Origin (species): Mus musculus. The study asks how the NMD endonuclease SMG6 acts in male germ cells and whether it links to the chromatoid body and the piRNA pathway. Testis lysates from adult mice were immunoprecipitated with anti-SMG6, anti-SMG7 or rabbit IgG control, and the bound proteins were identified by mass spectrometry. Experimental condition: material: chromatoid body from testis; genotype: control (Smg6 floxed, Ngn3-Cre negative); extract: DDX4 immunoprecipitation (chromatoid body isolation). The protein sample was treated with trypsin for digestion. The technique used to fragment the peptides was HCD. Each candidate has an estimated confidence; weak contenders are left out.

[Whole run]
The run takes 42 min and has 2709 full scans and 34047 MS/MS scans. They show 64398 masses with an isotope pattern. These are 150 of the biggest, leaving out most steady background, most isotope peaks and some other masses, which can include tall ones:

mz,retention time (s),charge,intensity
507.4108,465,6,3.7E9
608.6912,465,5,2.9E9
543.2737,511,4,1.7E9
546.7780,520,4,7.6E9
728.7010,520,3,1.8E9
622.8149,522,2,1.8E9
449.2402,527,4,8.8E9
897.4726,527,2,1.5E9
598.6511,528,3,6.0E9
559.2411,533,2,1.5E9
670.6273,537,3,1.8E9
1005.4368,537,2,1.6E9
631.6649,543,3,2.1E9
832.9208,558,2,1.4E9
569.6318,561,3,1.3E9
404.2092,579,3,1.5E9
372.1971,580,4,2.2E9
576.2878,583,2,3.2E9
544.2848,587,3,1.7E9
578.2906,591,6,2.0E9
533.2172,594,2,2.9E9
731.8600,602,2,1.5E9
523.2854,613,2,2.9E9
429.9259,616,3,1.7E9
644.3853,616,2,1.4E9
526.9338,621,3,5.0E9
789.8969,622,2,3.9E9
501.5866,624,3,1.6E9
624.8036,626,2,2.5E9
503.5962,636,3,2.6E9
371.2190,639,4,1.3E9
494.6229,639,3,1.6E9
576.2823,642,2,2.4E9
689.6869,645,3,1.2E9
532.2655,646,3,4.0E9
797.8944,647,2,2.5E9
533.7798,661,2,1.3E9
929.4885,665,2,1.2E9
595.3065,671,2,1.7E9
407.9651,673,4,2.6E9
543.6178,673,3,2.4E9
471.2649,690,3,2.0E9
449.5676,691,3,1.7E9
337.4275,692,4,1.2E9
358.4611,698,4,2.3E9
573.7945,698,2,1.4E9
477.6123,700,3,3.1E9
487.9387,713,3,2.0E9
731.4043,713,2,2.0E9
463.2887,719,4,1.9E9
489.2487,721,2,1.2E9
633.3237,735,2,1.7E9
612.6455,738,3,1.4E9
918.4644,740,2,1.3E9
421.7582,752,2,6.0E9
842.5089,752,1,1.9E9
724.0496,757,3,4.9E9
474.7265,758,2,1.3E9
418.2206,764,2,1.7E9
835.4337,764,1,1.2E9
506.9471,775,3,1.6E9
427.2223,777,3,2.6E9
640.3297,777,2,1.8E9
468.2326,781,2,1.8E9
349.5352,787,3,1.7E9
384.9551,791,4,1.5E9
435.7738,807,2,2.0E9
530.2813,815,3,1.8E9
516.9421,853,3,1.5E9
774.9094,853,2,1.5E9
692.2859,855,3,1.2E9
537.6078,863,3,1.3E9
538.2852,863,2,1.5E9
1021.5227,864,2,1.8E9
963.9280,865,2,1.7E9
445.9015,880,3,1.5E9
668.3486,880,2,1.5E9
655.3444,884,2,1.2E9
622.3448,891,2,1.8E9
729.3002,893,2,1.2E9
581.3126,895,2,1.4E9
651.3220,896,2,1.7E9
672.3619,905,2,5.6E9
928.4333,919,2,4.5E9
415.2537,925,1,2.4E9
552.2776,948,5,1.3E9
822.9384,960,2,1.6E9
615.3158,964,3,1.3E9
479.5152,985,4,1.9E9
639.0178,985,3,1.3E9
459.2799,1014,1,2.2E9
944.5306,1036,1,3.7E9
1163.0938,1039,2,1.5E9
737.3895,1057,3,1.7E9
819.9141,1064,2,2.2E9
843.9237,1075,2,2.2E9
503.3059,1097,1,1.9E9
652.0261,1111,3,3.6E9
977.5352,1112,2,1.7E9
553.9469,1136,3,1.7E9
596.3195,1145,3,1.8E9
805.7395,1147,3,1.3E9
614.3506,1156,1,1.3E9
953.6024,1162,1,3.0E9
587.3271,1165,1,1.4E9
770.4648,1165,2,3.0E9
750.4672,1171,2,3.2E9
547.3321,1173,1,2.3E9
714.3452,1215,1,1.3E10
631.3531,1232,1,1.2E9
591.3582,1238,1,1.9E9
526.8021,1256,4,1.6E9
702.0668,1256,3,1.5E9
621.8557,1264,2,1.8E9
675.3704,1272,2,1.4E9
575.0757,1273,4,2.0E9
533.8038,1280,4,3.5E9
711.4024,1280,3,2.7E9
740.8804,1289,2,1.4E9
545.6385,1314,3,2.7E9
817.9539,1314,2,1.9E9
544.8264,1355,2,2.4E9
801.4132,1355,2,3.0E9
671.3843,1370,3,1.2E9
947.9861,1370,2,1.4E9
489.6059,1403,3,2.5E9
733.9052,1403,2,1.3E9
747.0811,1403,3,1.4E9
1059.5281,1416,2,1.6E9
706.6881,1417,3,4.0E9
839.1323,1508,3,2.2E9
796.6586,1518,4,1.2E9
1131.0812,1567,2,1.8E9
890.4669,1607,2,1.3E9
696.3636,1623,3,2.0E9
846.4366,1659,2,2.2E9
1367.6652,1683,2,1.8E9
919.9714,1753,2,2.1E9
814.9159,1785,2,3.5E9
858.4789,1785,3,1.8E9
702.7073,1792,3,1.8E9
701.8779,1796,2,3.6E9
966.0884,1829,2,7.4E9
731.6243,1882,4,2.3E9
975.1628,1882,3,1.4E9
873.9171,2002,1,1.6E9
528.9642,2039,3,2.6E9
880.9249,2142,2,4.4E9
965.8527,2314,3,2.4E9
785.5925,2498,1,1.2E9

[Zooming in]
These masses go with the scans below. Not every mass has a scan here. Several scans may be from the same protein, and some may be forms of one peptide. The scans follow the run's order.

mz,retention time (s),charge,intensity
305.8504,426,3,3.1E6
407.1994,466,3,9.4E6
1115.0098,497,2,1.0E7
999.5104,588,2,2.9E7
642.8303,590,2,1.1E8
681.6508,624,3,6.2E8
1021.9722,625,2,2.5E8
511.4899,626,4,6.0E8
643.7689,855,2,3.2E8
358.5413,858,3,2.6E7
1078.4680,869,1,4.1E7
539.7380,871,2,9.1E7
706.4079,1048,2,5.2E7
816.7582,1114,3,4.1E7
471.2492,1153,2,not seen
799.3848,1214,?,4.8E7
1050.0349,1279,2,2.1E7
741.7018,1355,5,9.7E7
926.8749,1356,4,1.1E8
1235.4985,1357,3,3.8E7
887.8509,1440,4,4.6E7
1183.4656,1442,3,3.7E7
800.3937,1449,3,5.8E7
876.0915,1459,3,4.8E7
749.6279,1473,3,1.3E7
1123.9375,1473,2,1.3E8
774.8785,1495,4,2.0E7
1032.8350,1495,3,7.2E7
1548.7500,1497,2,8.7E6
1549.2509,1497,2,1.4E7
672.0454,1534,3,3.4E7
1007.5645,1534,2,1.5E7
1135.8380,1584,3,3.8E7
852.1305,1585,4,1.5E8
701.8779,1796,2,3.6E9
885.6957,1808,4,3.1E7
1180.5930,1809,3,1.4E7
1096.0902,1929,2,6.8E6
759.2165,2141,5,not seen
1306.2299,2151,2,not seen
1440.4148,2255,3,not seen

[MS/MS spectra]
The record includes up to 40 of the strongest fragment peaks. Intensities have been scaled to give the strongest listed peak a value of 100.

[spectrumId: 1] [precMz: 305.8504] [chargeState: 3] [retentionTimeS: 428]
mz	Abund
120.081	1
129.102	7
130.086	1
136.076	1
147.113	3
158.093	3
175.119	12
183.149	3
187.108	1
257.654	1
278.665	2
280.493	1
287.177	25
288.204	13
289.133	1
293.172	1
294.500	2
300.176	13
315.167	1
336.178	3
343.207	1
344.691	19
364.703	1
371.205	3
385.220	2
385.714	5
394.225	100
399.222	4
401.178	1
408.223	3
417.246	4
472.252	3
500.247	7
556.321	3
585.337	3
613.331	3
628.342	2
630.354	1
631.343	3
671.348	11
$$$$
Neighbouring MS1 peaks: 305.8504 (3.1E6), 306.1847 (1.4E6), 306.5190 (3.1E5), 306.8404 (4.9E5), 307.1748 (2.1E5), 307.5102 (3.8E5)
First choice: KVDRELR
Conf.: 99%
Next best: nothing close
Source protein: Outer dense fiber protein 1 (Odf1, Q61999)
Peak annotations: 175.119 = y1 | 288.204 = y2 | 417.246 = y3 | 287.177 = y4++ | 344.691 = y5++ | 394.225 = y6++ | 628.342 = b5 | 158.093 = y1-NH3 | 556.321 = y4-NH3 | 278.665 = y4-NH3++ | 671.348 = y5-NH3 | 336.178 = y5-NH3++ | 385.220 = y6-H2O++ | 385.714 = y6-NH3++ | 300.176 = precursor-NH3+++ | 371.205 = internal VDR | 401.178 = internal DRE | 500.247 = internal VDRE

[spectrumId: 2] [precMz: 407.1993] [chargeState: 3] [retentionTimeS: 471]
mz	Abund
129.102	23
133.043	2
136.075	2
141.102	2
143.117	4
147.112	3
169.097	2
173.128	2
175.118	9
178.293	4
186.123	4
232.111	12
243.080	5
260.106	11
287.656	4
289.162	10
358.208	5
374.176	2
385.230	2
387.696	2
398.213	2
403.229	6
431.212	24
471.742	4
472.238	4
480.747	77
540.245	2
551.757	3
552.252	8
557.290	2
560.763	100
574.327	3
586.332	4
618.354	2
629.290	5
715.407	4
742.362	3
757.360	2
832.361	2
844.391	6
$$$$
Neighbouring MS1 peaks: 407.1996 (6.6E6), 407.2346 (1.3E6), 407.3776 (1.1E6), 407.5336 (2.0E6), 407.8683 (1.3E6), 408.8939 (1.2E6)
First choice: VC(+57.02)VSAERENR
Conf.: 99%
Next best: nothing close
Source protein: Outer dense fiber protein 1 (Odf1, Q61999)
Peak annotations: 175.118 = y1 | 289.162 = y2 | 287.656 = y4++ | 387.696 = y6++ | 431.212 = y7++ | 480.747 = y8++ | 560.763 = y9++ | 374.176 = y9+++ | 260.106 = b2 | 757.360 = y6-NH3 | 844.391 = y7-NH3 | 471.742 = y8-H2O++ | 472.238 = y8-NH3++ | 551.757 = y9-H2O++ | 552.252 = y9-NH3++ | 232.111 = a2 | 133.043 = imm. C(cam)

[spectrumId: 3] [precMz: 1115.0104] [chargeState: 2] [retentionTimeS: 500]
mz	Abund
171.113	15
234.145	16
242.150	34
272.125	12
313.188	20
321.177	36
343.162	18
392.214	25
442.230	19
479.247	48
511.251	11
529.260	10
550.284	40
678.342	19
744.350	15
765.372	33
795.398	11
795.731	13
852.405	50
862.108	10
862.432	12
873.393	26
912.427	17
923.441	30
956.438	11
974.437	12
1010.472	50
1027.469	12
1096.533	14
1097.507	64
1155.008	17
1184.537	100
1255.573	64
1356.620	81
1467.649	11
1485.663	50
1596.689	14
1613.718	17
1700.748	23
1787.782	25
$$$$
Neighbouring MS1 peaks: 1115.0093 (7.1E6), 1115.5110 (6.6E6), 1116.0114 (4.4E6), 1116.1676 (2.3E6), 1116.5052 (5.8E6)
First choice: VAAAESSQETASSSASSQASASSK
Conf.: 99%
Next best: nothing close
Source protein: MAGE family member A13 (Magea13, Q99PA7)
Peak annotations: 234.145 = y2 | 321.177 = y3 | 392.214 = y4 | 479.247 = y5 | 550.284 = y6 | 678.342 = y7 | 765.372 = y8 | 852.405 = y9 | 923.441 = y10 | 1010.472 = y11 | 1097.507 = y12 | 1184.537 = y13 | 1255.573 = y14 | 1356.620 = y15 | 1485.663 = y16 | 1613.718 = y17 | 1700.748 = y18 | 1787.782 = y19 | 171.113 = b2 | 242.150 = b3 | 313.188 = b4 | 442.230 = b5 | 529.260 = b6 | 744.350 = b8 | 873.393 = b9 | 974.437 = b10 | 1467.649 = y16-H2O | 1596.689 = y17-NH3 | 511.251 = b6-H2O | 956.438 = b10-H2O | 1027.469 = b11-H2O | 272.125 = internal AAE | 343.162 = internal AAAE

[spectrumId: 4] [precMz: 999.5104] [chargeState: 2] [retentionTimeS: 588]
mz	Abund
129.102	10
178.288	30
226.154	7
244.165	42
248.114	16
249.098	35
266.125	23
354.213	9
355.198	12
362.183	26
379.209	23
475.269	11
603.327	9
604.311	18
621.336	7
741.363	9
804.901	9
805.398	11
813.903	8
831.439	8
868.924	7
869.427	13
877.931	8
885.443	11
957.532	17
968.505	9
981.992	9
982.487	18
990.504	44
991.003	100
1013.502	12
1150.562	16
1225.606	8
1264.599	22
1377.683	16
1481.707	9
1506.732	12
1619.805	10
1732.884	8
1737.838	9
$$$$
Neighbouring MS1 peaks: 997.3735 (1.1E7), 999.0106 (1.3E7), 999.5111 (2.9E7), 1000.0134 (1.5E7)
First choice: QHLLEINHQEQQQQPK
Conf.: 99%
Next best: nothing close
Source protein: WD repeat-containing protein 62 (Wdr62, Q3U3T8)
Peak annotations: 244.165 = y2 | 885.443 = y7 | 1013.502 = y8 | 1150.562 = y9 | 1264.599 = y10 | 1377.683 = y11 | 1506.732 = y12 | 1619.805 = y13 | 1732.884 = y14 | 266.125 = b2 | 379.209 = b3 | 621.336 = b5 | 813.903 = b13++ | 877.931 = b14++ | 129.102 = y1-H2O | 226.154 = y2-H2O | 354.213 = y3-H2O | 355.198 = y3-NH3 | 248.114 = b2-H2O | 249.098 = b2-NH3 | 362.183 = b3-NH3 | 475.269 = b4-NH3 | 603.327 = b5-H2O | 604.311 = b5-NH3 | 831.439 = b7-NH3 | 1225.606 = b10-NH3 | 1481.707 = b12-NH3 | 741.363 = b12-NH3++ | 804.901 = b13-H2O++ | 805.398 = b13-NH3++ | 1737.838 = b14-NH3 | 868.924 = b14-H2O++ | 869.427 = b14-NH3++ | 990.504 = precursor-H2O++ | 991.003 = precursor-NH3++

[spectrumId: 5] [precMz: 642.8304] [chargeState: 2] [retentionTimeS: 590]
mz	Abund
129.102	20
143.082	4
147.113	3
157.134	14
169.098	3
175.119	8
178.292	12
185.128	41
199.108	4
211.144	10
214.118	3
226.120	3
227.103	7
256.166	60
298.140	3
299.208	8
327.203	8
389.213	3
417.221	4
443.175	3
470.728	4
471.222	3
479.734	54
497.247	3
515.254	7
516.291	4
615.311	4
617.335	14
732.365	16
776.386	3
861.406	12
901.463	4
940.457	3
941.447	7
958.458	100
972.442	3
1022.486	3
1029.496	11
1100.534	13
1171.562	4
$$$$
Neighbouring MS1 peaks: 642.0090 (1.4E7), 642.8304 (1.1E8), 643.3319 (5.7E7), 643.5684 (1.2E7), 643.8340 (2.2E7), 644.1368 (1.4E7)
First choice: LAAAPEDTVQNR
Conf.: 99%
Next best: nothing close
Source protein: WD repeat-containing protein 62 (Wdr62, Q3U3T8)
Peak annotations: 175.119 = y1 | 417.221 = y3 | 516.291 = y4 | 617.335 = y5 | 732.365 = y6 | 861.406 = y7 | 958.458 = y8 | 479.734 = y8++ | 1029.496 = y9 | 515.254 = y9++ | 1100.534 = y10 | 1171.562 = y11 | 185.128 = b2 | 256.166 = b3 | 327.203 = b4 | 940.457 = y8-H2O | 470.728 = y8-H2O++ | 471.222 = y8-NH3++ | 157.134 = a2 | 299.208 = a4 | 143.082 = internal AA | 169.098 = internal AP | 199.108 = internal PE-CO | 214.118 = internal AAA | 227.103 = internal PE | 298.140 = internal APE | 443.175 = internal PEDT

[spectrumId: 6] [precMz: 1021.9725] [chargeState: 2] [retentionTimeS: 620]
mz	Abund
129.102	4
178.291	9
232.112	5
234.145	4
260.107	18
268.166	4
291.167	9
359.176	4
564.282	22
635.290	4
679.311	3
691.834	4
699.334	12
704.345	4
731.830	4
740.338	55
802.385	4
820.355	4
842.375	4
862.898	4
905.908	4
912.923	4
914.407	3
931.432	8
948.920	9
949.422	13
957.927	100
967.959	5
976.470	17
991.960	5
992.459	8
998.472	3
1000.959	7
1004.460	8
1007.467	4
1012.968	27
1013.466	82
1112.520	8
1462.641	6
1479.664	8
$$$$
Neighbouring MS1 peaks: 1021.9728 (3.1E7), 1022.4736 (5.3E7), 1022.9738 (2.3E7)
Relative to scan 2, the neutral mass is about 823.35 Da heavier. The peaks in common include that scan's b2. Shifted by that mass, divided by the ion's charge: scan 2's y1 to 998.472 (y8 here), y2 to 1112.520 (y9 here), y4++ to 699.334 (y11++ here).
First choice: VC(+57.02)VSAERENRYDC(+57.02)LGSK
Conf.: 99%
Next best: nothing close
Source protein: Outer dense fiber protein 1 (Odf1, Q61999)
Peak annotations: 234.145 = y2 | 291.167 = y3 | 564.282 = y5 | 679.311 = y6 | 842.375 = y7 | 998.472 = y8 | 1112.520 = y9 | 699.334 = y11++ | 260.107 = b2 | 359.176 = b3 | 802.385 = b7 | 931.432 = b8 | 1479.664 = b12 | 740.338 = b12++ | 820.355 = b13++ | 948.920 = b16++ | 129.102 = y1-H2O | 914.407 = b8-NH3 | 1462.641 = b12-NH3 | 731.830 = b12-NH3++ | 232.112 = a2 | 1012.968 = precursor-H2O++ | 1013.466 = precursor-NH3++ | 949.422 = b16++ M+1

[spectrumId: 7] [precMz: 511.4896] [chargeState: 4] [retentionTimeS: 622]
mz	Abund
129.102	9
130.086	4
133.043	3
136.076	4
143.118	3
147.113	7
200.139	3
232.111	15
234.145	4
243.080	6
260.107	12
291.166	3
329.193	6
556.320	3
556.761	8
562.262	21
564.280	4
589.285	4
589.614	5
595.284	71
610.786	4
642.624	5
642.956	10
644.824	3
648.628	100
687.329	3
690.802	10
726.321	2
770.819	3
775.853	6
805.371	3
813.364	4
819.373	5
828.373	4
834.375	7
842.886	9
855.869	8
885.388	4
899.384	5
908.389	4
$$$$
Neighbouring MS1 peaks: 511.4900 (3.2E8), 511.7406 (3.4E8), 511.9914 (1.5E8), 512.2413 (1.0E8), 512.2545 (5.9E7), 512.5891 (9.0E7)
Same neutral mass as scan 6, at another charge and at about the same time. Shared peaks include scan 6's b2, y2, y3 and y5.
First choice: VC(+57.02)VSAERENRYDC(+57.02)LGSK
Conf.: 99%
Next best: nothing close
Source protein: Outer dense fiber protein 1 (Odf1, Q61999)
Peak annotations: 147.113 = y1 | 234.145 = y2 | 291.166 = y3 | 564.280 = y5 | 556.761 = y9++ | 842.886 = y14++ | 562.262 = y14+++ | 595.284 = y15+++ | 648.628 = y16+++ | 260.107 = b2 | 129.102 = y1-H2O | 130.086 = y1-NH3 | 834.375 = y14-NH3++ | 232.111 = a2 | 133.043 = imm. C(cam) | 136.076 = imm. Y

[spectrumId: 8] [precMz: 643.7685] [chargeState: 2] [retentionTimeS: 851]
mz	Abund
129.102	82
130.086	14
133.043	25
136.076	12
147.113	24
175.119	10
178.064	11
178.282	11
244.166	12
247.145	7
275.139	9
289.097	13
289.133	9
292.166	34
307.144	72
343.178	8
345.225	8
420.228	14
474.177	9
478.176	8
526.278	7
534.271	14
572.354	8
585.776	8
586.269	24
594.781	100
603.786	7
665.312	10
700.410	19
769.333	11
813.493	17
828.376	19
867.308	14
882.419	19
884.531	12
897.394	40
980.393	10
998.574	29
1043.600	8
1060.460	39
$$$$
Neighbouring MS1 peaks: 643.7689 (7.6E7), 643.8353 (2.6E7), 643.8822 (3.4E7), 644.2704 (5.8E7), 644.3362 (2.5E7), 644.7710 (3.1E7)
First choice: KYS(+79.97)YMNIC(+57.02)K
Conf.: 99%
Next best: nothing close
Source protein: Outer dense fiber protein 1 (Odf1, Q61999)
Peak annotations: 147.113 = y1 | 307.144 = y2 | 420.228 = y3 | 534.271 = y4 | 665.312 = y5 | 828.376 = y6 | 292.166 = b2 | 867.308 = b6 | 980.393 = b7 | 129.102 = y1-H2O | 130.086 = y1-NH3 | 289.133 = y2-H2O | 897.394 = y7-H3PO4 | 1060.460 = y8-H3PO4 | 275.139 = b2-NH3 | 769.333 = b6-H3PO4 | 882.419 = b7-H3PO4 | 594.781 = precursor-H3PO4++ | 133.043 = imm. C(cam) | 136.076 = imm. Y

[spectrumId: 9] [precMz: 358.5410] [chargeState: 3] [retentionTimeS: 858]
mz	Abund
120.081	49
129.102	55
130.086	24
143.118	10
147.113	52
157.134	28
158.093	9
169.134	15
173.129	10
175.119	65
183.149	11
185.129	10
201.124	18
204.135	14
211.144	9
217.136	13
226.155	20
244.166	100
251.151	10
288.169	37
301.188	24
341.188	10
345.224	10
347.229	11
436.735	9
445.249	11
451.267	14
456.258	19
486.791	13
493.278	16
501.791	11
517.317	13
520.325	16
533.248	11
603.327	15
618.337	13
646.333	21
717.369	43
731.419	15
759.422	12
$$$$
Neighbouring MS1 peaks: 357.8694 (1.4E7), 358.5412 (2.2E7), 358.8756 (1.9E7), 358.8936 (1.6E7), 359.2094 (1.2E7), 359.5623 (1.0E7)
First choice: ALRDFNIPK
Conf.: 99%
Next best: nothing close
Source protein: Dynein axonemal heavy chain 17 (Dnah17, Q69Z23)
Peak annotations: 147.113 = y1 | 244.166 = y2 | 445.249 = y7++ | 501.791 = y8++ | 185.129 = b2 | 456.258 = b4 | 603.327 = b5 | 717.369 = b6 | 129.102 = y1-H2O | 130.086 = y1-NH3 | 226.155 = y2-H2O | 436.735 = y7-NH3++ | 493.278 = y8-NH3++ | 157.134 = a2 | 183.149 = internal IP-CO | 211.144 = internal IP | 533.248 = internal RDFN | 120.081 = imm. F

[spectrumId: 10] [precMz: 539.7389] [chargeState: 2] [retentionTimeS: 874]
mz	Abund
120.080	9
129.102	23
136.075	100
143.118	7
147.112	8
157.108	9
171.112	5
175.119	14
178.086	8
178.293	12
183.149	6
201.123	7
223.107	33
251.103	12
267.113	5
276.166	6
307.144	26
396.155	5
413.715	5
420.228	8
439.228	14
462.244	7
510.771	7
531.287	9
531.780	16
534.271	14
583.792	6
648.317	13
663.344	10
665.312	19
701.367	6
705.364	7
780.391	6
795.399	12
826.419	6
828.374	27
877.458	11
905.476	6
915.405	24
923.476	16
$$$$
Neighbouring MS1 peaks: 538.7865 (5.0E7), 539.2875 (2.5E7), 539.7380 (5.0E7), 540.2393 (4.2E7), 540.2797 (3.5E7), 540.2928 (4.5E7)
Against scan 8, the neutral mass is about 208.06 Da lighter. Shared peaks include that scan's y1, y2, y3, y4, y5 and y6.
First choice: YSYMNIC(+57.02)K
Conf.: 99%
Next best: nothing close
Source protein: Outer dense fiber protein 1 (Odf1, Q61999)
Peak annotations: 147.112 = y1 | 307.144 = y2 | 420.228 = y3 | 534.271 = y4 | 665.312 = y5 | 828.374 = y6 | 915.405 = y7 | 251.103 = b2 | 129.102 = y1-H2O | 396.155 = b3-H2O | 223.107 = a2 | 136.075 = imm. Y

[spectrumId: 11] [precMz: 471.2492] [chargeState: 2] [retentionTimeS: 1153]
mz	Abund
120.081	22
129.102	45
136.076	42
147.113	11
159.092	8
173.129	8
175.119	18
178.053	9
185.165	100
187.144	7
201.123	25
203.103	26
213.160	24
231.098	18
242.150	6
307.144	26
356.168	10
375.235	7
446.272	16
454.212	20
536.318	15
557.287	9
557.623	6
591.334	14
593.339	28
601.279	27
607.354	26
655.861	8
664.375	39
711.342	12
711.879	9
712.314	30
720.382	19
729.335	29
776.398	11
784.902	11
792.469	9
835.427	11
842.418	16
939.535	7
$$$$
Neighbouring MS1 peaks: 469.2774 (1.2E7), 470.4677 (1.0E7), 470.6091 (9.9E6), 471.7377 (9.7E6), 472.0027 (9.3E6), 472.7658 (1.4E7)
First choice: VLQFFC(+57.02)K
Conf.: 99%
Next best: nothing close
Source protein: MAGE family member A13 (Magea13, Q99PA7)
Peak annotations: 147.113 = y1 | 307.144 = y2 | 454.212 = y3 | 601.279 = y4 | 729.335 = y5 | 842.418 = y6 | 213.160 = b2 | 129.102 = y1-H2O | 712.314 = y5-NH3 | 185.165 = a2 | 120.081 = imm. F

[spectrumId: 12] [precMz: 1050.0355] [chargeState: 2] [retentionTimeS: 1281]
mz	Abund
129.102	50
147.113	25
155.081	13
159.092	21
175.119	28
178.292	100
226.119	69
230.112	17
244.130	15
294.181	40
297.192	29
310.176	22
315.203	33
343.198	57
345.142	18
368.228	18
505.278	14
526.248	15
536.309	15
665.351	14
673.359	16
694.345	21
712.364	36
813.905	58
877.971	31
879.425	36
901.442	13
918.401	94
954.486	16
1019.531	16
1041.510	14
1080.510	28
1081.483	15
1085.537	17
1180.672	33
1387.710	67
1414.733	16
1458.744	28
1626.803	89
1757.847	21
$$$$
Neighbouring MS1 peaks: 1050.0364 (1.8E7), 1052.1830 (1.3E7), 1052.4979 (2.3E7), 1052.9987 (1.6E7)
First choice: TQDPAKAPNSPDVLEIEFK
Conf.: 90%
Next best: nothing close
Source protein: Argininosuccinate synthase (Ass1, P16460)
Peak annotations: 147.113 = y1 | 294.181 = y2 | 536.309 = y4 | 665.351 = y5 | 1387.710 = y12 | 1458.744 = y13 | 877.971 = y16++ | 230.112 = b2 | 345.142 = b3 | 712.364 = b7 | 129.102 = y1-H2O | 1041.510 = precursor-NH3++ | 297.192 = internal PAK | 368.228 = internal PAKA
Further peaks fit a co-eluting peptide: ATAVMPDGQFKDISLSEYK, 2+, precursor 1050.52. Ions: 244.130 = b3 | 310.176 = y2 | 343.198 = b4 | 526.248 = y4 | 1626.803 = y14 | 1757.847 = y15

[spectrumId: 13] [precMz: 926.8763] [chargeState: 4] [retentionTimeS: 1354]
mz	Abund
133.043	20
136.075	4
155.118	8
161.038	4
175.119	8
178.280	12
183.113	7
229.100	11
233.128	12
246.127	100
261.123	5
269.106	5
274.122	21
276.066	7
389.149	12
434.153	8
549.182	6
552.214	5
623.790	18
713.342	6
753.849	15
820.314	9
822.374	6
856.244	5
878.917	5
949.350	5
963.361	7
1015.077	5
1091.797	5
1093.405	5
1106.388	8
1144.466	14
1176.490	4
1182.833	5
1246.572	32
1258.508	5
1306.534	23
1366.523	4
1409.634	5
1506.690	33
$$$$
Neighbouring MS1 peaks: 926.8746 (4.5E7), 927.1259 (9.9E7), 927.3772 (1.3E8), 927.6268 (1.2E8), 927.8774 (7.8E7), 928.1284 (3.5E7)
First choice: C(+57.02)LC(+57.02)DLYMHPYC(+57.02)C(+57.02)C(+57.02)DLHPYPYC(+57.02)LC(+57.02)YSKR
Conf.: 99%
Next best: nothing close
Source protein: Outer dense fiber protein 1 (Odf1, Q61999)
Peak annotations: 175.119 = y1 | 713.342 = y5 | 1246.572 = y9 | 623.790 = y9++ | 1409.634 = y10 | 1506.690 = y11 | 753.849 = y11++ | 822.374 = y12++ | 878.917 = y13++ | 1176.490 = y17++ | 1306.534 = y19++ | 1015.077 = y22+++ | 1144.466 = y25+++ | 274.122 = b2 | 434.153 = b3 | 549.182 = b4 | 820.314 = b18+++ | 133.043 = a1 | 246.127 = a2 | 233.128 = internal PY-CO | 261.123 = internal PY | 269.106 = internal MH | 276.066 = internal C(+57.02)D | 389.149 = internal LC(+57.02)D | 552.214 = internal C(+57.02)DLY | 856.244 = internal PYC(+57.02)C(+57.02)C(+57.02)D | 136.075 = imm. Y

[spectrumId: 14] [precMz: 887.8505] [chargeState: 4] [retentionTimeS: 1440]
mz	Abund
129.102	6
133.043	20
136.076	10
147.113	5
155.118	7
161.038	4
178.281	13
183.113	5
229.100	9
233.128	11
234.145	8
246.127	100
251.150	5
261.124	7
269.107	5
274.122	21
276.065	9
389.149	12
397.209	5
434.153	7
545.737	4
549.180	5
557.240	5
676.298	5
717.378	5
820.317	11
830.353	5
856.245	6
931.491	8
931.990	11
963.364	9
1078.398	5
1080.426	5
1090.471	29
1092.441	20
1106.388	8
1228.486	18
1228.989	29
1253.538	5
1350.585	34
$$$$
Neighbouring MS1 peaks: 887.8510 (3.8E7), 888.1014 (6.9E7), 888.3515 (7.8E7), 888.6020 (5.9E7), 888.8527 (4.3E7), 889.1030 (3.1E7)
Compared with scan 13, this peptide measures about 156.10 Da lighter. Recurring here: scan 13's b2, b3, b4 and b18+++. Moved by the same mass, divided by the ion's charge: that scan's y5 to 557.240 (y4 here), y9 to 1090.471 (y8 here), y9++ to 545.737 (y8++ here), y10 to 1253.538 (y9 here), y11 to 1350.585 (y10 here).
First choice: C(+57.02)LC(+57.02)DLYMHPYC(+57.02)C(+57.02)C(+57.02)DLHPYPYC(+57.02)LC(+57.02)YSK
Conf.: 90%
Next best: nothing close
Source protein: Outer dense fiber protein 1 (Odf1, Q61999)
Peak annotations: 147.113 = y1 | 234.145 = y2 | 397.209 = y3 | 557.240 = y4 | 830.353 = y6 | 1090.471 = y8 | 545.737 = y8++ | 1253.538 = y9 | 1350.585 = y10 | 1228.486 = y18++ | 274.122 = b2 | 434.153 = b3 | 549.180 = b4 | 820.317 = b18+++ | 129.102 = y1-H2O | 133.043 = a1 | 246.127 = a2 | 233.128 = internal PY-CO | 251.150 = internal LH | 261.124 = internal PY | 269.107 = internal MH | 276.065 = internal C(+57.02)D | 389.149 = internal LC(+57.02)D | 856.245 = internal PYC(+57.02)C(+57.02)C(+57.02)D | 136.076 = imm. Y | 1228.989 = y18++ M+1

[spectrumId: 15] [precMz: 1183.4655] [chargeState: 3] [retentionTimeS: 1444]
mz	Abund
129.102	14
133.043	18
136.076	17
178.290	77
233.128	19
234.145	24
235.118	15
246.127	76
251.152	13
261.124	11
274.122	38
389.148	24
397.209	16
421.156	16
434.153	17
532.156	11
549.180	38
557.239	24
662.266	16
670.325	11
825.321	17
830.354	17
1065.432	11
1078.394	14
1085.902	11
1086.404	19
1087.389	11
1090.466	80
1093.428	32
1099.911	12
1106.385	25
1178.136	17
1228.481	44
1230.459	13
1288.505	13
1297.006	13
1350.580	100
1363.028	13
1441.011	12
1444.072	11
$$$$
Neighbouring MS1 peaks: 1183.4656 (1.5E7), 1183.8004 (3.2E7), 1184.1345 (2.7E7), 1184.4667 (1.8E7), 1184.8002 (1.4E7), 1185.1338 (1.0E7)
Same neutral mass as scan 14, in a different charge state and at about the same time. Shared peaks include that scan's b4, y2, y3, y4, y6, y8, y10 and y18++.
First choice: C(+57.02)LC(+57.02)DLYMHPYC(+57.02)C(+57.02)C(+57.02)DLHPYPYC(+57.02)LC(+57.02)YSK
Conf.: 99%
Next best: nothing close
Source protein: Outer dense fiber protein 1 (Odf1, Q61999)
Peak annotations: 234.145 = y2 | 397.209 = y3 | 557.239 = y4 | 670.325 = y5 | 830.354 = y6 | 1090.466 = y8 | 1350.580 = y10 | 1228.481 = y18++ | 1297.006 = y19++ | 1444.072 = y21++ | 274.122 = b2 | 434.153 = b3 | 549.180 = b4 | 662.266 = b5 | 825.321 = b6 | 1093.428 = b8 | 1099.911 = b16++ | 129.102 = y1-H2O | 1288.505 = y19-NH3++ | 133.043 = a1 | 246.127 = a2 | 1065.432 = a8 | 233.128 = internal PY-CO | 235.118 = internal HP | 251.152 = internal LH | 261.124 = internal PY | 389.148 = internal LC(+57.02)D | 421.156 = internal PYC(+57.02) | 136.076 = imm. Y

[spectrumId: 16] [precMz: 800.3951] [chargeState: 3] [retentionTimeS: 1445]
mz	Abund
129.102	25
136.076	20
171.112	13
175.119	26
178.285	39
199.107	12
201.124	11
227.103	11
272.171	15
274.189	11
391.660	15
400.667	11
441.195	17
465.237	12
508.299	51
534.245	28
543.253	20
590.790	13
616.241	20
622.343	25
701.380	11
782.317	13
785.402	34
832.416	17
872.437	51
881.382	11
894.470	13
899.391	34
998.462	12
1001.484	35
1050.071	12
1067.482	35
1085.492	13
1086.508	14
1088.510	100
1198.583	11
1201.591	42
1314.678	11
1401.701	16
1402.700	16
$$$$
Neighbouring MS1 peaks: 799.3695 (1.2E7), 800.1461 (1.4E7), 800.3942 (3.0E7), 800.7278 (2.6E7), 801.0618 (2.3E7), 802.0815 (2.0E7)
First choice: TPEQC(+57.02)PSVVSLLSESYNPHVR
Conf.: 95%
Next best: nothing close
Source protein: 26S proteasome non-ATPase regulatory subunit 1 (Psmd1, Q3TXS7)
Peak annotations: 175.119 = y1 | 274.189 = y2 | 508.299 = y4 | 622.343 = y5 | 785.402 = y6 | 872.437 = y7 | 1001.484 = y8 | 1088.510 = y9 | 1201.591 = y10 | 1314.678 = y11 | 1401.701 = y12 | 199.107 = b2 | 616.241 = b5 | 899.391 = b8 | 998.462 = b9 | 1085.492 = b10 | 1198.583 = b11 | 782.317 = b7-H2O | 881.382 = b8-H2O | 1067.482 = b10-H2O | 171.112 = a2 | 201.124 = internal SL | 227.103 = internal PE | 136.076 = imm. Y | 1402.700 = y12 M+1

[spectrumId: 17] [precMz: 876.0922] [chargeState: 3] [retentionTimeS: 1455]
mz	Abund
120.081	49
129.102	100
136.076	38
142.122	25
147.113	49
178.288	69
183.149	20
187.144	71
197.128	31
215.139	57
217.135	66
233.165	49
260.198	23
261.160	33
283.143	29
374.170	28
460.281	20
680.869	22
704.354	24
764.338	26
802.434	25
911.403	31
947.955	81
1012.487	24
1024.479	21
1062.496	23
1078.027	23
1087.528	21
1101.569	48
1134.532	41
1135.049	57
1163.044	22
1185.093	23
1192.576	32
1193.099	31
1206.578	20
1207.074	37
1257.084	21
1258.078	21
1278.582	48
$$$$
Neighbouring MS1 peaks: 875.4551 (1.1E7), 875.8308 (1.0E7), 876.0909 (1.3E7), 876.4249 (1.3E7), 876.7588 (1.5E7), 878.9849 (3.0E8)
First choice: ITSGPFEPDLYKSEMEVQDAELK
Conf.: 99%
Next best: nothing close
Source protein: Proliferation-associated protein 2G4 (Pa2g4, P50580)
Peak annotations: 147.113 = y1 | 260.198 = y2 | 460.281 = y4 | 802.434 = y7 | 1062.496 = y9 | 1278.582 = y11 | 947.955 = y16++ | 1012.487 = y17++ | 1134.532 = y19++ | 1163.044 = y20++ | 1206.578 = y21++ | 1257.084 = y22++ | 215.139 = b2 | 129.102 = y1-H2O | 197.128 = b2-H2O | 187.144 = a2 | 374.170 = internal PFE | 120.081 = imm. F | 136.076 = imm. Y | 1207.074 = y21++ M+1

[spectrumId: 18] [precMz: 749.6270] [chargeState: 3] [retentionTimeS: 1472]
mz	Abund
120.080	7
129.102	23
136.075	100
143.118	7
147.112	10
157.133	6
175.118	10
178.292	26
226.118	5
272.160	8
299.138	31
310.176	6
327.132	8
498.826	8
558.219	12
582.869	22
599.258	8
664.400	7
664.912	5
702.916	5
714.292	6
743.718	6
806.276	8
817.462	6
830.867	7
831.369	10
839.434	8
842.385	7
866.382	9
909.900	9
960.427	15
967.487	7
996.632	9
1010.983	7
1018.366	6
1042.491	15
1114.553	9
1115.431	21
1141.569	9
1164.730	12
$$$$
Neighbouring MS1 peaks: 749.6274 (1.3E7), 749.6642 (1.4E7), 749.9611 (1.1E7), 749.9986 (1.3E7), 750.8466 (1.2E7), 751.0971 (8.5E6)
First choice: SC(+57.02)GLC(+57.02)DLYYPC(+57.02)C(+57.02)LC(+57.02)DYK
Conf.: 90%
Next best: nothing close
Source protein: Outer dense fiber protein 1 (Odf1, Q61999)
Peak annotations: 147.112 = y1 | 310.176 = y2 | 1115.431 = y8 | 558.219 = y8++ | 129.102 = y1-H2O | 136.075 = imm. Y

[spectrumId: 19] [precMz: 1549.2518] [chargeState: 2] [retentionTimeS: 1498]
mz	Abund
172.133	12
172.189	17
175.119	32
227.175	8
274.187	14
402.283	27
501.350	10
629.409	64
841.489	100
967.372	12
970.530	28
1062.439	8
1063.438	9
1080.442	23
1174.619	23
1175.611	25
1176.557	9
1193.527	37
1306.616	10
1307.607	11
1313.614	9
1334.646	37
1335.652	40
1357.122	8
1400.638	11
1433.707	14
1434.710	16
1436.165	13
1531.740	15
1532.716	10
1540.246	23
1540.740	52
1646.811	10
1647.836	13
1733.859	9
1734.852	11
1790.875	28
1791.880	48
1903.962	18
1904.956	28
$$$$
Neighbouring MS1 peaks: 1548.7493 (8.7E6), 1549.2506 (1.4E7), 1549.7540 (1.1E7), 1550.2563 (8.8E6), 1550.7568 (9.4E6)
First choice: ILASSC(+57.02)C(+57.02)SSNILGSVN(+0.98)VC(+57.02)GFEPDQVKVR
Conf.: 80%
Next best: ILASSC(+57.02)C(+57.02)SSNILGSVNVC(+57.02)GFEPDQVKVR with an M+1 precursor [10%]
Either deamidation, or the instrument picked a heavier isotope.
Source protein: Outer dense fiber protein 1 (Odf1, Q61999)
Peak annotations under the best match: 175.119 = y1 | 274.187 = y2 | 402.283 = y3 | 501.350 = y4 | 629.409 = y5 | 841.489 = y7 | 970.530 = y8 | 1174.619 = y10 | 1334.646 = y11 | 1433.707 = y12 | 1734.852 = y15 | 1791.880 = y16 | 1904.956 = y17 | 1313.614 = y23++ | 1357.122 = y24++ | 1400.638 = y25++ | 1436.165 = y26++ | 227.175 = b2 | 1080.442 = b10 | 1193.527 = b11 | 1306.616 = b12 | 1062.439 = b10-H2O | 1532.716 = b15-NH3 | 1540.246 = precursor-H2O++ | 1540.740 = precursor-NH3++ | 1063.438 = b10-H2O M+1 | 1335.652 = y11 M+1 | 1434.710 = y12 M+1

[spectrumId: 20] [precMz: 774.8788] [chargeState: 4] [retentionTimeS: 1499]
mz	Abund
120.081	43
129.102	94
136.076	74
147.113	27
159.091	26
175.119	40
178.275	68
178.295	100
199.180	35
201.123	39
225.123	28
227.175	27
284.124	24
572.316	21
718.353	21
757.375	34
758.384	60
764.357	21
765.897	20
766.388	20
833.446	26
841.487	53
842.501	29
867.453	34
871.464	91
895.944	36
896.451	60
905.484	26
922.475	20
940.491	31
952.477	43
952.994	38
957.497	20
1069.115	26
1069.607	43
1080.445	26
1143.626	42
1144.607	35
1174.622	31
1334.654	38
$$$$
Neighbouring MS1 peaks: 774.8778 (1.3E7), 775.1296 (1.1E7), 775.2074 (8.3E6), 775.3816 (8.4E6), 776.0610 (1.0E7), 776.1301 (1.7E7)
First choice: ILASSC(+57.02)C(+57.02)SSNILGSVNVC(+57.02)GFEPDQVKVR
Conf.: 90%
Next best: nothing close
Source protein: Outer dense fiber protein 1 (Odf1, Q61999)
Peak annotations: 175.119 = y1 | 841.487 = y7 | 1174.622 = y10 | 1334.654 = y11 | 895.944 = y16++ | 227.175 = b2 | 1080.445 = b10 | 199.180 = a2 | 120.081 = imm. F | 896.451 = y16++ M+1

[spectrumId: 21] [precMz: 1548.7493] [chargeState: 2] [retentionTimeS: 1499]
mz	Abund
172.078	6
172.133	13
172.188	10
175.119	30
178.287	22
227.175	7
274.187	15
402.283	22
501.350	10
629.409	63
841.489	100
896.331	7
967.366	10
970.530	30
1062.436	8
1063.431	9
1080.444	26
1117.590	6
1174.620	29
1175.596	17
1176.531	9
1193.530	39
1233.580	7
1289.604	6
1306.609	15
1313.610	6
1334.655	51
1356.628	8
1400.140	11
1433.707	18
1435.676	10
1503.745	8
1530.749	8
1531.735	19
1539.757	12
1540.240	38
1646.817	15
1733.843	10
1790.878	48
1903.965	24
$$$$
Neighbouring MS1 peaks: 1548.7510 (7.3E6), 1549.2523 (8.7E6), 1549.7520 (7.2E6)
The same neutral mass as scan 20, in a different charge state and at about the same time. Shared peaks include that scan's b2, b10, y1, y7, y10 and y11.
First choice: ILASSC(+57.02)C(+57.02)SSNILGSVNVC(+57.02)GFEPDQVKVR
Conf.: 99%
Next best: nothing close
Source protein: Outer dense fiber protein 1 (Odf1, Q61999)
Peak annotations: 175.119 = y1 | 274.187 = y2 | 402.283 = y3 | 501.350 = y4 | 629.409 = y5 | 841.489 = y7 | 970.530 = y8 | 1117.590 = y9 | 1174.620 = y10 | 1334.655 = y11 | 1433.707 = y12 | 1646.817 = y14 | 1733.843 = y15 | 1790.878 = y16 | 1903.965 = y17 | 1356.628 = y24++ | 1400.140 = y25++ | 1435.676 = y26++ | 227.175 = b2 | 1080.444 = b10 | 1193.530 = b11 | 1306.609 = b12 | 1530.749 = y13-NH3 | 1062.436 = b10-H2O | 1531.735 = b15-H2O | 1539.757 = precursor-H2O++ | 1540.240 = precursor-NH3++ | 1063.431 = b10-H2O M+1

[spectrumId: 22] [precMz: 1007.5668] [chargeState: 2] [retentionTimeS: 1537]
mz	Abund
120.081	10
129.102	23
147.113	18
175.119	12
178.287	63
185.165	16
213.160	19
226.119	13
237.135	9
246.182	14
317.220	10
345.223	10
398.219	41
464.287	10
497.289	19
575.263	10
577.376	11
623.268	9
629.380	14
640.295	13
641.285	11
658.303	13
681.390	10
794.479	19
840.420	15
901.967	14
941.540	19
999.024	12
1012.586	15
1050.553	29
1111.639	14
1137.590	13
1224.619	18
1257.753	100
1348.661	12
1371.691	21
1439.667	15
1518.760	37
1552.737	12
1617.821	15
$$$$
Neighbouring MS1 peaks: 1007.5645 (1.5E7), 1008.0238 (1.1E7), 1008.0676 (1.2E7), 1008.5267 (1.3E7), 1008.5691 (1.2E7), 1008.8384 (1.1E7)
First choice: VLEDNSVPQVKDIIFAVK
Conf.: 90%
Next best: nothing close
Source protein: Pyruvate dehydrogenase E1 component subunit beta, mitochondrial (Pdhb, Q9D051)
Peak annotations: 147.113 = y1 | 246.182 = y2 | 317.220 = y3 | 464.287 = y4 | 577.376 = y5 | 1257.753 = y11 | 629.380 = y11++ | 213.160 = b2 | 658.303 = b6 | 129.102 = y1-H2O | 640.295 = b6-H2O | 641.285 = b6-NH3 | 185.165 = a2 | 681.390 = internal PQVKDI | 120.081 = imm. F

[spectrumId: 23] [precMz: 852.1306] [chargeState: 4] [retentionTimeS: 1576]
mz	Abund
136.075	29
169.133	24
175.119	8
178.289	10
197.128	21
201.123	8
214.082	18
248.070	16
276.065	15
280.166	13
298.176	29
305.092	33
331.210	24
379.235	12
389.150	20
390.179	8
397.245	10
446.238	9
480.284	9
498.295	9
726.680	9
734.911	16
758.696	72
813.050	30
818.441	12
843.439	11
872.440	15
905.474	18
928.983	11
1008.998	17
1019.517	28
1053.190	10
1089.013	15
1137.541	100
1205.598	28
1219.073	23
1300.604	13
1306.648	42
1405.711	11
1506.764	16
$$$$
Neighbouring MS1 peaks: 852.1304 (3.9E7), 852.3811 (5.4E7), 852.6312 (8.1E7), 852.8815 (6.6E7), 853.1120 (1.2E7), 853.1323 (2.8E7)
First choice: SC(+57.02)GLC(+57.02)DLYYPC(+57.02)C(+57.02)LC(+57.02)DYKLYC(+57.02)LRPSLR
Conf.: 90%
Next best: nothing close
Source protein: Outer dense fiber protein 1 (Odf1, Q61999)
Peak annotations: 175.119 = y1 | 734.911 = y11++ | 872.440 = y13++ | 928.983 = y14++ | 1008.998 = y15++ | 1089.013 = y16++ | 1137.541 = y17++ | 758.696 = y17+++ | 1219.073 = y18++ | 813.050 = y18+++ | 1300.604 = y19++ | 248.070 = b2 | 305.092 = b3 | 201.123 = internal SL | 276.065 = internal C(+57.02)D | 280.166 = internal PSL-H2O | 298.176 = internal PSL | 389.150 = internal LC(+57.02)D | 136.075 = imm. Y

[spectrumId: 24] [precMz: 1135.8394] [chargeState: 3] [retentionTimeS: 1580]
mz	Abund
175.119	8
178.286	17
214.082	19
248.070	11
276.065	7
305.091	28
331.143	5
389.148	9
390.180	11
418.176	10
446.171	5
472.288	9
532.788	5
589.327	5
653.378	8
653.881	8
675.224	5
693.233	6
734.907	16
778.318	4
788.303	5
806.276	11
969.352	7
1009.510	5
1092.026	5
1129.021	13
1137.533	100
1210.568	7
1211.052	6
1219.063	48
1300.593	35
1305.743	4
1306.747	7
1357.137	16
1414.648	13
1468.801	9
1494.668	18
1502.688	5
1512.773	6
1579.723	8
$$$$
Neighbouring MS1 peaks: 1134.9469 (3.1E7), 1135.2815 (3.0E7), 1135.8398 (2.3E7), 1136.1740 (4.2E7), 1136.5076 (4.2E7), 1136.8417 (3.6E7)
The same neutral mass as scan 23, at another charge and at about the same time. Shared peaks include scan 23's b2, b3, y1, y11++, y17++, y18++ and y19++.
First choice: SC(+57.02)GLC(+57.02)DLYYPC(+57.02)C(+57.02)LC(+57.02)DYKLYC(+57.02)LRPSLR
Conf.: 99%
Next best: nothing close
Source protein: Outer dense fiber protein 1 (Odf1, Q61999)
Peak annotations: 175.119 = y1 | 472.288 = y4 | 532.788 = y8++ | 589.327 = y9++ | 1305.743 = y10 | 653.378 = y10++ | 1468.801 = y11 | 734.907 = y11++ | 1137.533 = y17++ | 1219.063 = y18++ | 1300.593 = y19++ | 1357.137 = y20++ | 1414.648 = y21++ | 1494.668 = y22++ | 1579.723 = y24++ | 248.070 = b2 | 305.091 = b3 | 418.176 = b4 | 693.233 = b6 | 1129.021 = y17-NH3++ | 675.224 = b6-H2O | 788.303 = b7-H2O | 390.180 = a4 | 276.065 = internal C(+57.02)D | 331.143 = internal C(+57.02)GL | 389.148 = internal LC(+57.02)D | 446.171 = internal GLC(+57.02)D | 653.881 = y10++ M+1 | 1306.747 = y10 M+1

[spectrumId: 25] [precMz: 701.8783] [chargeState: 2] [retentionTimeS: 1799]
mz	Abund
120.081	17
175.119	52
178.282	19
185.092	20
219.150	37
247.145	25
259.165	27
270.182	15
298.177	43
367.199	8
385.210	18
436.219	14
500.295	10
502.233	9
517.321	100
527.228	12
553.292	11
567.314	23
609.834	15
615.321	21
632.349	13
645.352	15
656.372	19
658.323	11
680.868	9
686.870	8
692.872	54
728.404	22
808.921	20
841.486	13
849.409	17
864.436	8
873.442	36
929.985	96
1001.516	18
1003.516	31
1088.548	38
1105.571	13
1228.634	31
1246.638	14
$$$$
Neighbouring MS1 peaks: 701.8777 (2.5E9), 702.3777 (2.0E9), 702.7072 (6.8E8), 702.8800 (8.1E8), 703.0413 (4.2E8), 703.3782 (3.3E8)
First choice: (+42.01)-AALSC(+57.02)LLDSVRR
Conf.: 99%
Next best: nothing close
Source protein: Outer dense fiber protein 1 (Odf1, Q61999)
Peak annotations: 175.119 = y1 | 517.321 = y4 | 632.349 = y5 | 1105.571 = y9 | 553.292 = y9++ | 609.834 = y10++ | 645.352 = y11++ | 185.092 = b2 | 298.177 = b3 | 385.210 = b4 | 658.323 = b6 | 1228.634 = b11 | 500.295 = y4-NH3 | 615.321 = y5-NH3 | 728.404 = y6-NH3 | 841.486 = y7-NH3 | 1001.516 = y8-NH3 | 1088.548 = y9-NH3 | 367.199 = b4-H2O | 527.228 = b5-H2O | 270.182 = a3 | 692.872 = precursor-H2O++ | 502.233 = internal C(+57.02)LLD

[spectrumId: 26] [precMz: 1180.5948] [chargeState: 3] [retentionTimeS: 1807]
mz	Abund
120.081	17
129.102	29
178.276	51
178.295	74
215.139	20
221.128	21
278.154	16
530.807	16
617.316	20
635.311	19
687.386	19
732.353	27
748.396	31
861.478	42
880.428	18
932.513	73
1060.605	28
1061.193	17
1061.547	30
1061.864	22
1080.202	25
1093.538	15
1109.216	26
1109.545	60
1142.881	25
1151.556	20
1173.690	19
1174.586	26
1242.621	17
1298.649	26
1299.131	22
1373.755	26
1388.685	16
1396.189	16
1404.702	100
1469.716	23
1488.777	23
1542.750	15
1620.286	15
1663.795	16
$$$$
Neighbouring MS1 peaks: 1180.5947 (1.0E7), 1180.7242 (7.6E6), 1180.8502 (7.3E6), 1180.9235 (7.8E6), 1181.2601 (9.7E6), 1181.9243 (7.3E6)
Compared with scan 17, the neutral mass is about 913.51 Da heavier. The peaks in common include scan 17's b2. Moved by the same mass, divided by the ion's charge: scan 17's y1 to 1060.605 (y10 here), y2 to 1173.690 (y11 here), y16++ to 1404.702 (y25++ here).
First choice: ITSGPFEPDLYKSEMEVQDAELKALLQSSASR
Conf.: 90%
Next best: nothing close
Source protein: Proliferation-associated protein 2G4 (Pa2g4, P50580)
Peak annotations: 635.311 = y6 | 748.396 = y7 | 861.478 = y8 | 932.513 = y9 | 1060.605 = y10 | 530.807 = y10++ | 1173.690 = y11 | 1373.755 = y13 | 687.386 = y13++ | 1488.777 = y14 | 1298.649 = y23++ | 1404.702 = y25++ | 1542.750 = y27++ | 1080.202 = y29+++ | 1109.216 = y30+++ | 215.139 = b2 | 732.353 = b7 | 1396.189 = y25-NH3++ | 1174.586 = precursor-H2O+++ | 120.081 = imm. F | 1109.545 = y30+++ M+1

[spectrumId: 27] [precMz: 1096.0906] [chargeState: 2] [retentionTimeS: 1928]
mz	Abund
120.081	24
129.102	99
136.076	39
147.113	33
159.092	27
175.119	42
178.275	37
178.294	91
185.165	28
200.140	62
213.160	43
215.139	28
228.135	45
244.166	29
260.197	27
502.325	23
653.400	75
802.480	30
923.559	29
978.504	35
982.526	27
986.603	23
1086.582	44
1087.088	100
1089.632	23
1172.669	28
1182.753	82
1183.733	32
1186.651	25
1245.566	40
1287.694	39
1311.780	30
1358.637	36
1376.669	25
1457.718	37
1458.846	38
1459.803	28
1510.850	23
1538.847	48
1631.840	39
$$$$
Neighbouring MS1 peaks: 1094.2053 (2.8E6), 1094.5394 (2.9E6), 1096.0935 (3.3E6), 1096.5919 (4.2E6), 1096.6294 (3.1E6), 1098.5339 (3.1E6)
First choice: QVATDSMFEPLKQTIELLK
Conf.: 90%
Next best: nothing close
Source protein: Dynein axonemal heavy chain 17 (Dnah17, Q69Z23)
Peak annotations: 147.113 = y1 | 260.197 = y2 | 502.325 = y4 | 1182.753 = y10 | 1311.780 = y11 | 1458.846 = y12 | 982.526 = y17++ | 228.135 = b2 | 129.102 = y1-H2O | 1457.718 = b13-H2O | 200.140 = a2 | 1087.088 = precursor-H2O++ | 120.081 = imm. F

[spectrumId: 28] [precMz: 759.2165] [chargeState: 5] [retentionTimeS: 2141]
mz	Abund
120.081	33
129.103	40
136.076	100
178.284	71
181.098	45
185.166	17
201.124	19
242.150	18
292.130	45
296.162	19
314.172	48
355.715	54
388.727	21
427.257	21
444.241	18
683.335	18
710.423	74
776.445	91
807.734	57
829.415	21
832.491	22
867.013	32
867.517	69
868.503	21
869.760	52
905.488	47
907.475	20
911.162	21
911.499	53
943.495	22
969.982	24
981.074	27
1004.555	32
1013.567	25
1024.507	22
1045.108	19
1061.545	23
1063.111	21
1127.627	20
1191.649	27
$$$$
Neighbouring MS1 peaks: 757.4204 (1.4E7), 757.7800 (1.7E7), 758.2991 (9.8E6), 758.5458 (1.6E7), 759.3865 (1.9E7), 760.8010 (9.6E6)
First choice: YQPFKPLSIGGIIILKDTSEDVEELVEPVAAHGPK with an M+2 precursor
Conf.: 60%
Next best: nothing close
Source protein: 26S proteasome non-ATPase regulatory subunit 1 (Psmd1, Q3TXS7), if the peptide is right
Peak annotations: 776.445 = y8 | 388.727 = y8++ | 905.488 = y9 | 1004.555 = y10 | 292.130 = b2 | 129.103 = y1-H2O | 444.241 = y9-H2O++ | 242.150 = internal VAA | 120.081 = imm. F | 136.076 = imm. Y

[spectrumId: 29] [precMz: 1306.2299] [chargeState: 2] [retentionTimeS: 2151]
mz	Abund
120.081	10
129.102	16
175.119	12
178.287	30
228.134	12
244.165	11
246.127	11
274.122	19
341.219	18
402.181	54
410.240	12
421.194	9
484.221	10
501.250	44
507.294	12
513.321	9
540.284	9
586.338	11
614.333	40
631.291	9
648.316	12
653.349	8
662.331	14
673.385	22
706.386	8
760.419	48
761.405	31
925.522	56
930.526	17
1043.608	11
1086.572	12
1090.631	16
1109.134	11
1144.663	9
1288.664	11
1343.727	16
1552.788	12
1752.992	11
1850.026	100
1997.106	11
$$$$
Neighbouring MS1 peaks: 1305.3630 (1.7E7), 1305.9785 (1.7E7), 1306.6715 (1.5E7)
First choice: C(+57.02)LQVLFPPAQIAQTLGISPTQLSK with an M+1 precursor
Conf.: 90%
Next best: nothing close
Source protein: Conserved oligomeric Golgi complex subunit 8 (Cog8, Q9JJA2)
Peak annotations: 673.385 = y6 | 760.419 = y7 | 930.526 = y9 | 1043.608 = y10 | 1144.663 = y11 | 1752.992 = y17 | 1850.026 = y18 | 925.522 = y18++ | 1997.106 = y19 | 274.122 = b2 | 402.181 = b3 | 501.250 = b4 | 614.333 = b5 | 761.405 = b6 | 129.102 = y1-H2O | 484.221 = b4-NH3 | 246.127 = a2 | 586.338 = a5 | 228.134 = internal QV | 341.219 = internal LQV | 410.240 = internal PAQI | 507.294 = internal PPAQI | 120.081 = imm. F

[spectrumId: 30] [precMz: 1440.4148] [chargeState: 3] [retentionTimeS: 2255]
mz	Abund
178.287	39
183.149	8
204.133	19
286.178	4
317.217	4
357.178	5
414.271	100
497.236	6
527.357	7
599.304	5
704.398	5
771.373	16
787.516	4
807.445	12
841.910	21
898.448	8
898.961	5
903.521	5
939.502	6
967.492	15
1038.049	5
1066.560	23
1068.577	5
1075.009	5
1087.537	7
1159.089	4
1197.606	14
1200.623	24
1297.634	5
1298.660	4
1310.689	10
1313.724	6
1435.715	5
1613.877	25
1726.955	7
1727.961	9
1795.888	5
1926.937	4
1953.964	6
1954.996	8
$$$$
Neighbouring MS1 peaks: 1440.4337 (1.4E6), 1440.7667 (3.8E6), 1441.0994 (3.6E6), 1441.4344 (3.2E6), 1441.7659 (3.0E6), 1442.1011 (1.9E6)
First choice: SAIRDNNPVVMLENELMYGVAFELPAEAQSKDFLIPIGK
Conf.: 90%
Next best: nothing close
Source protein: Pyruvate dehydrogenase E1 component subunit beta, mitochondrial (Pdhb, Q9D051)
Peak annotations: 204.133 = y2 | 317.217 = y3 | 414.271 = y4 | 527.357 = y5 | 787.516 = y7 | 1613.877 = y15 | 807.445 = y15++ | 1726.955 = y16 | 771.373 = b7 | 967.492 = b9 | 1066.560 = b10 | 1197.606 = b11 | 599.304 = b11++ | 1310.689 = b12 | 841.910 = b15++ | 1795.888 = b16 | 898.448 = b16++ | 1926.937 = b17 | 939.502 = a9 | 357.178 = internal LEN | 497.236 = internal PAEAQ | 1727.961 = y16 M+1

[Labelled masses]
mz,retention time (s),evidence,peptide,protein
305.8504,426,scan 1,KVDRELR,Odf1
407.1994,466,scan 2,VC(+57.02)VSAERENR,Odf1
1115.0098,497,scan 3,VAAAESSQETASSSASSQASASSK,Magea13
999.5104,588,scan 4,QHLLEINHQEQQQQPK,Wdr62
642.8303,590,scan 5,LAAAPEDTVQNR,Wdr62
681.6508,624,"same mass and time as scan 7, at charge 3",VC(+57.02)VSAERENRYDC(+57.02)LGSK,Odf1
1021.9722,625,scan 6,VC(+57.02)VSAERENRYDC(+57.02)LGSK,Odf1
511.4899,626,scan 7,VC(+57.02)VSAERENRYDC(+57.02)LGSK,Odf1
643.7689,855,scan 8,KYS(+79.97)YMNIC(+57.02)K,Odf1
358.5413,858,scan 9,ALRDFNIPK,Dnah17
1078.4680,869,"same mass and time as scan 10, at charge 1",YSYMNIC(+57.02)K,Odf1
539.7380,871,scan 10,YSYMNIC(+57.02)K,Odf1
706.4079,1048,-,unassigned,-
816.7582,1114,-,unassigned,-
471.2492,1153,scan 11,VLQFFC(+57.02)K,Magea13
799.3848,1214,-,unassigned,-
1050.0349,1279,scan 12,TQDPAKAPNSPDVLEIEFK,Ass1
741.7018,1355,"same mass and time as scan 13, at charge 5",C(+57.02)LC(+57.02)DLYMHPYC(+57.02)C(+57.02)C(+57.02)DLHPYPYC(+57.02)LC(+57.02)YSKR,Odf1
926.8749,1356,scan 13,C(+57.02)LC(+57.02)DLYMHPYC(+57.02)C(+57.02)C(+57.02)DLHPYPYC(+57.02)LC(+57.02)YSKR,Odf1
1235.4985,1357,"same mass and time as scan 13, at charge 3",C(+57.02)LC(+57.02)DLYMHPYC(+57.02)C(+57.02)C(+57.02)DLHPYPYC(+57.02)LC(+57.02)YSKR,Odf1
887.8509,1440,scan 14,C(+57.02)LC(+57.02)DLYMHPYC(+57.02)C(+57.02)C(+57.02)DLHPYPYC(+57.02)LC(+57.02)YSK,Odf1
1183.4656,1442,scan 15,C(+57.02)LC(+57.02)DLYMHPYC(+57.02)C(+57.02)C(+57.02)DLHPYPYC(+57.02)LC(+57.02)YSK,Odf1
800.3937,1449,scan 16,TPEQC(+57.02)PSVVSLLSESYNPHVR,Psmd1
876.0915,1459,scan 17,ITSGPFEPDLYKSEMEVQDAELK,Pa2g4
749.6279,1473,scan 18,SC(+57.02)GLC(+57.02)DLYYPC(+57.02)C(+57.02)LC(+57.02)DYK,Odf1
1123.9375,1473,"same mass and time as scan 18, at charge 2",SC(+57.02)GLC(+57.02)DLYYPC(+57.02)C(+57.02)LC(+57.02)DYK,Odf1
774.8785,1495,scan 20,ILASSC(+57.02)C(+57.02)SSNILGSVNVC(+57.02)GFEPDQVKVR,Odf1
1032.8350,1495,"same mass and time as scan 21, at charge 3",ILASSC(+57.02)C(+57.02)SSNILGSVNVC(+57.02)GFEPDQVKVR,Odf1
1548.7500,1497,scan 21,ILASSC(+57.02)C(+57.02)SSNILGSVNVC(+57.02)GFEPDQVKVR,Odf1
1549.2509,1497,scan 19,ILASSC(+57.02)C(+57.02)SSNILGSVN(+0.98)VC(+57.02)GFEPDQVKVR (uncertain),Odf1
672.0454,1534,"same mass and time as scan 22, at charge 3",VLEDNSVPQVKDIIFAVK,Pdhb
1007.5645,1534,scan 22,VLEDNSVPQVKDIIFAVK,Pdhb
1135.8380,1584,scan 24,SC(+57.02)GLC(+57.02)DLYYPC(+57.02)C(+57.02)LC(+57.02)DYKLYC(+57.02)LRPSLR,Odf1
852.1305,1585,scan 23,SC(+57.02)GLC(+57.02)DLYYPC(+57.02)C(+57.02)LC(+57.02)DYKLYC(+57.02)LRPSLR,Odf1
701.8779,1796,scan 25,(+42.01)-AALSC(+57.02)LLDSVRR,Odf1
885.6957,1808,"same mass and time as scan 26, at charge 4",ITSGPFEPDLYKSEMEVQDAELKALLQSSASR,Pa2g4
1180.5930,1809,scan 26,ITSGPFEPDLYKSEMEVQDAELKALLQSSASR,Pa2g4
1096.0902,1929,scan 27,QVATDSMFEPLKQTIELLK,Dnah17
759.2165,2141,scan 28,YQPFKPLSIGGIIILKDTSEDVEELVEPVAAHGPK with an M+2 precursor (uncertain),"Psmd1, if the peptide is right"
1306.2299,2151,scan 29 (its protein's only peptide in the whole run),C(+57.02)LQVLFPPAQIAQTLGISPTQLSK with an M+1 precursor,Cog8 (rests on one peptide)
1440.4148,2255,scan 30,SAIRDNNPVVMLENELMYGVAFELPAEAQSKDFLIPIGK,Pdhb

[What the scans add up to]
- Scans 1, 2, 6, 7, 8, 10, 13, 14, 15, 18, 19, 20, 21, 23, 24 and 25: 11 peptides of Outer dense fiber protein 1 (Odf1, Q61999). These scans cover residues 2-13, 17-23, 35-61, 64-89, 101-128 and 134-159 of its 247 residues.
- Scans 3 and 11: 2 peptides of MAGE family member A13 (Magea13, Q99PA7). These scans cover residues 31-54 and 261-267 of its 320 residues.
- Scans 4 and 5: 2 peptides of WD repeat-containing protein 62 (Wdr62, Q3U3T8). These scans cover residues 48-59 and 754-769 of its 1523 residues.
- Scans 9 and 27: 2 peptides of Dynein axonemal heavy chain 17 (Dnah17, Q69Z23). These scans cover residues 1133-1151 and 2034-2042 of its 4481 residues.
- Scans 17 and 26: 2 peptides of Proliferation-associated protein 2G4 (Pa2g4, P50580). These scans cover residues 333-364 of its 394 residues.
- Scans 22 and 30: 2 peptides of Pyruvate dehydrogenase E1 component subunit beta, mitochondrial (Pdhb, Q9D051). These scans cover residues 189-227 and 337-354 of its 359 residues.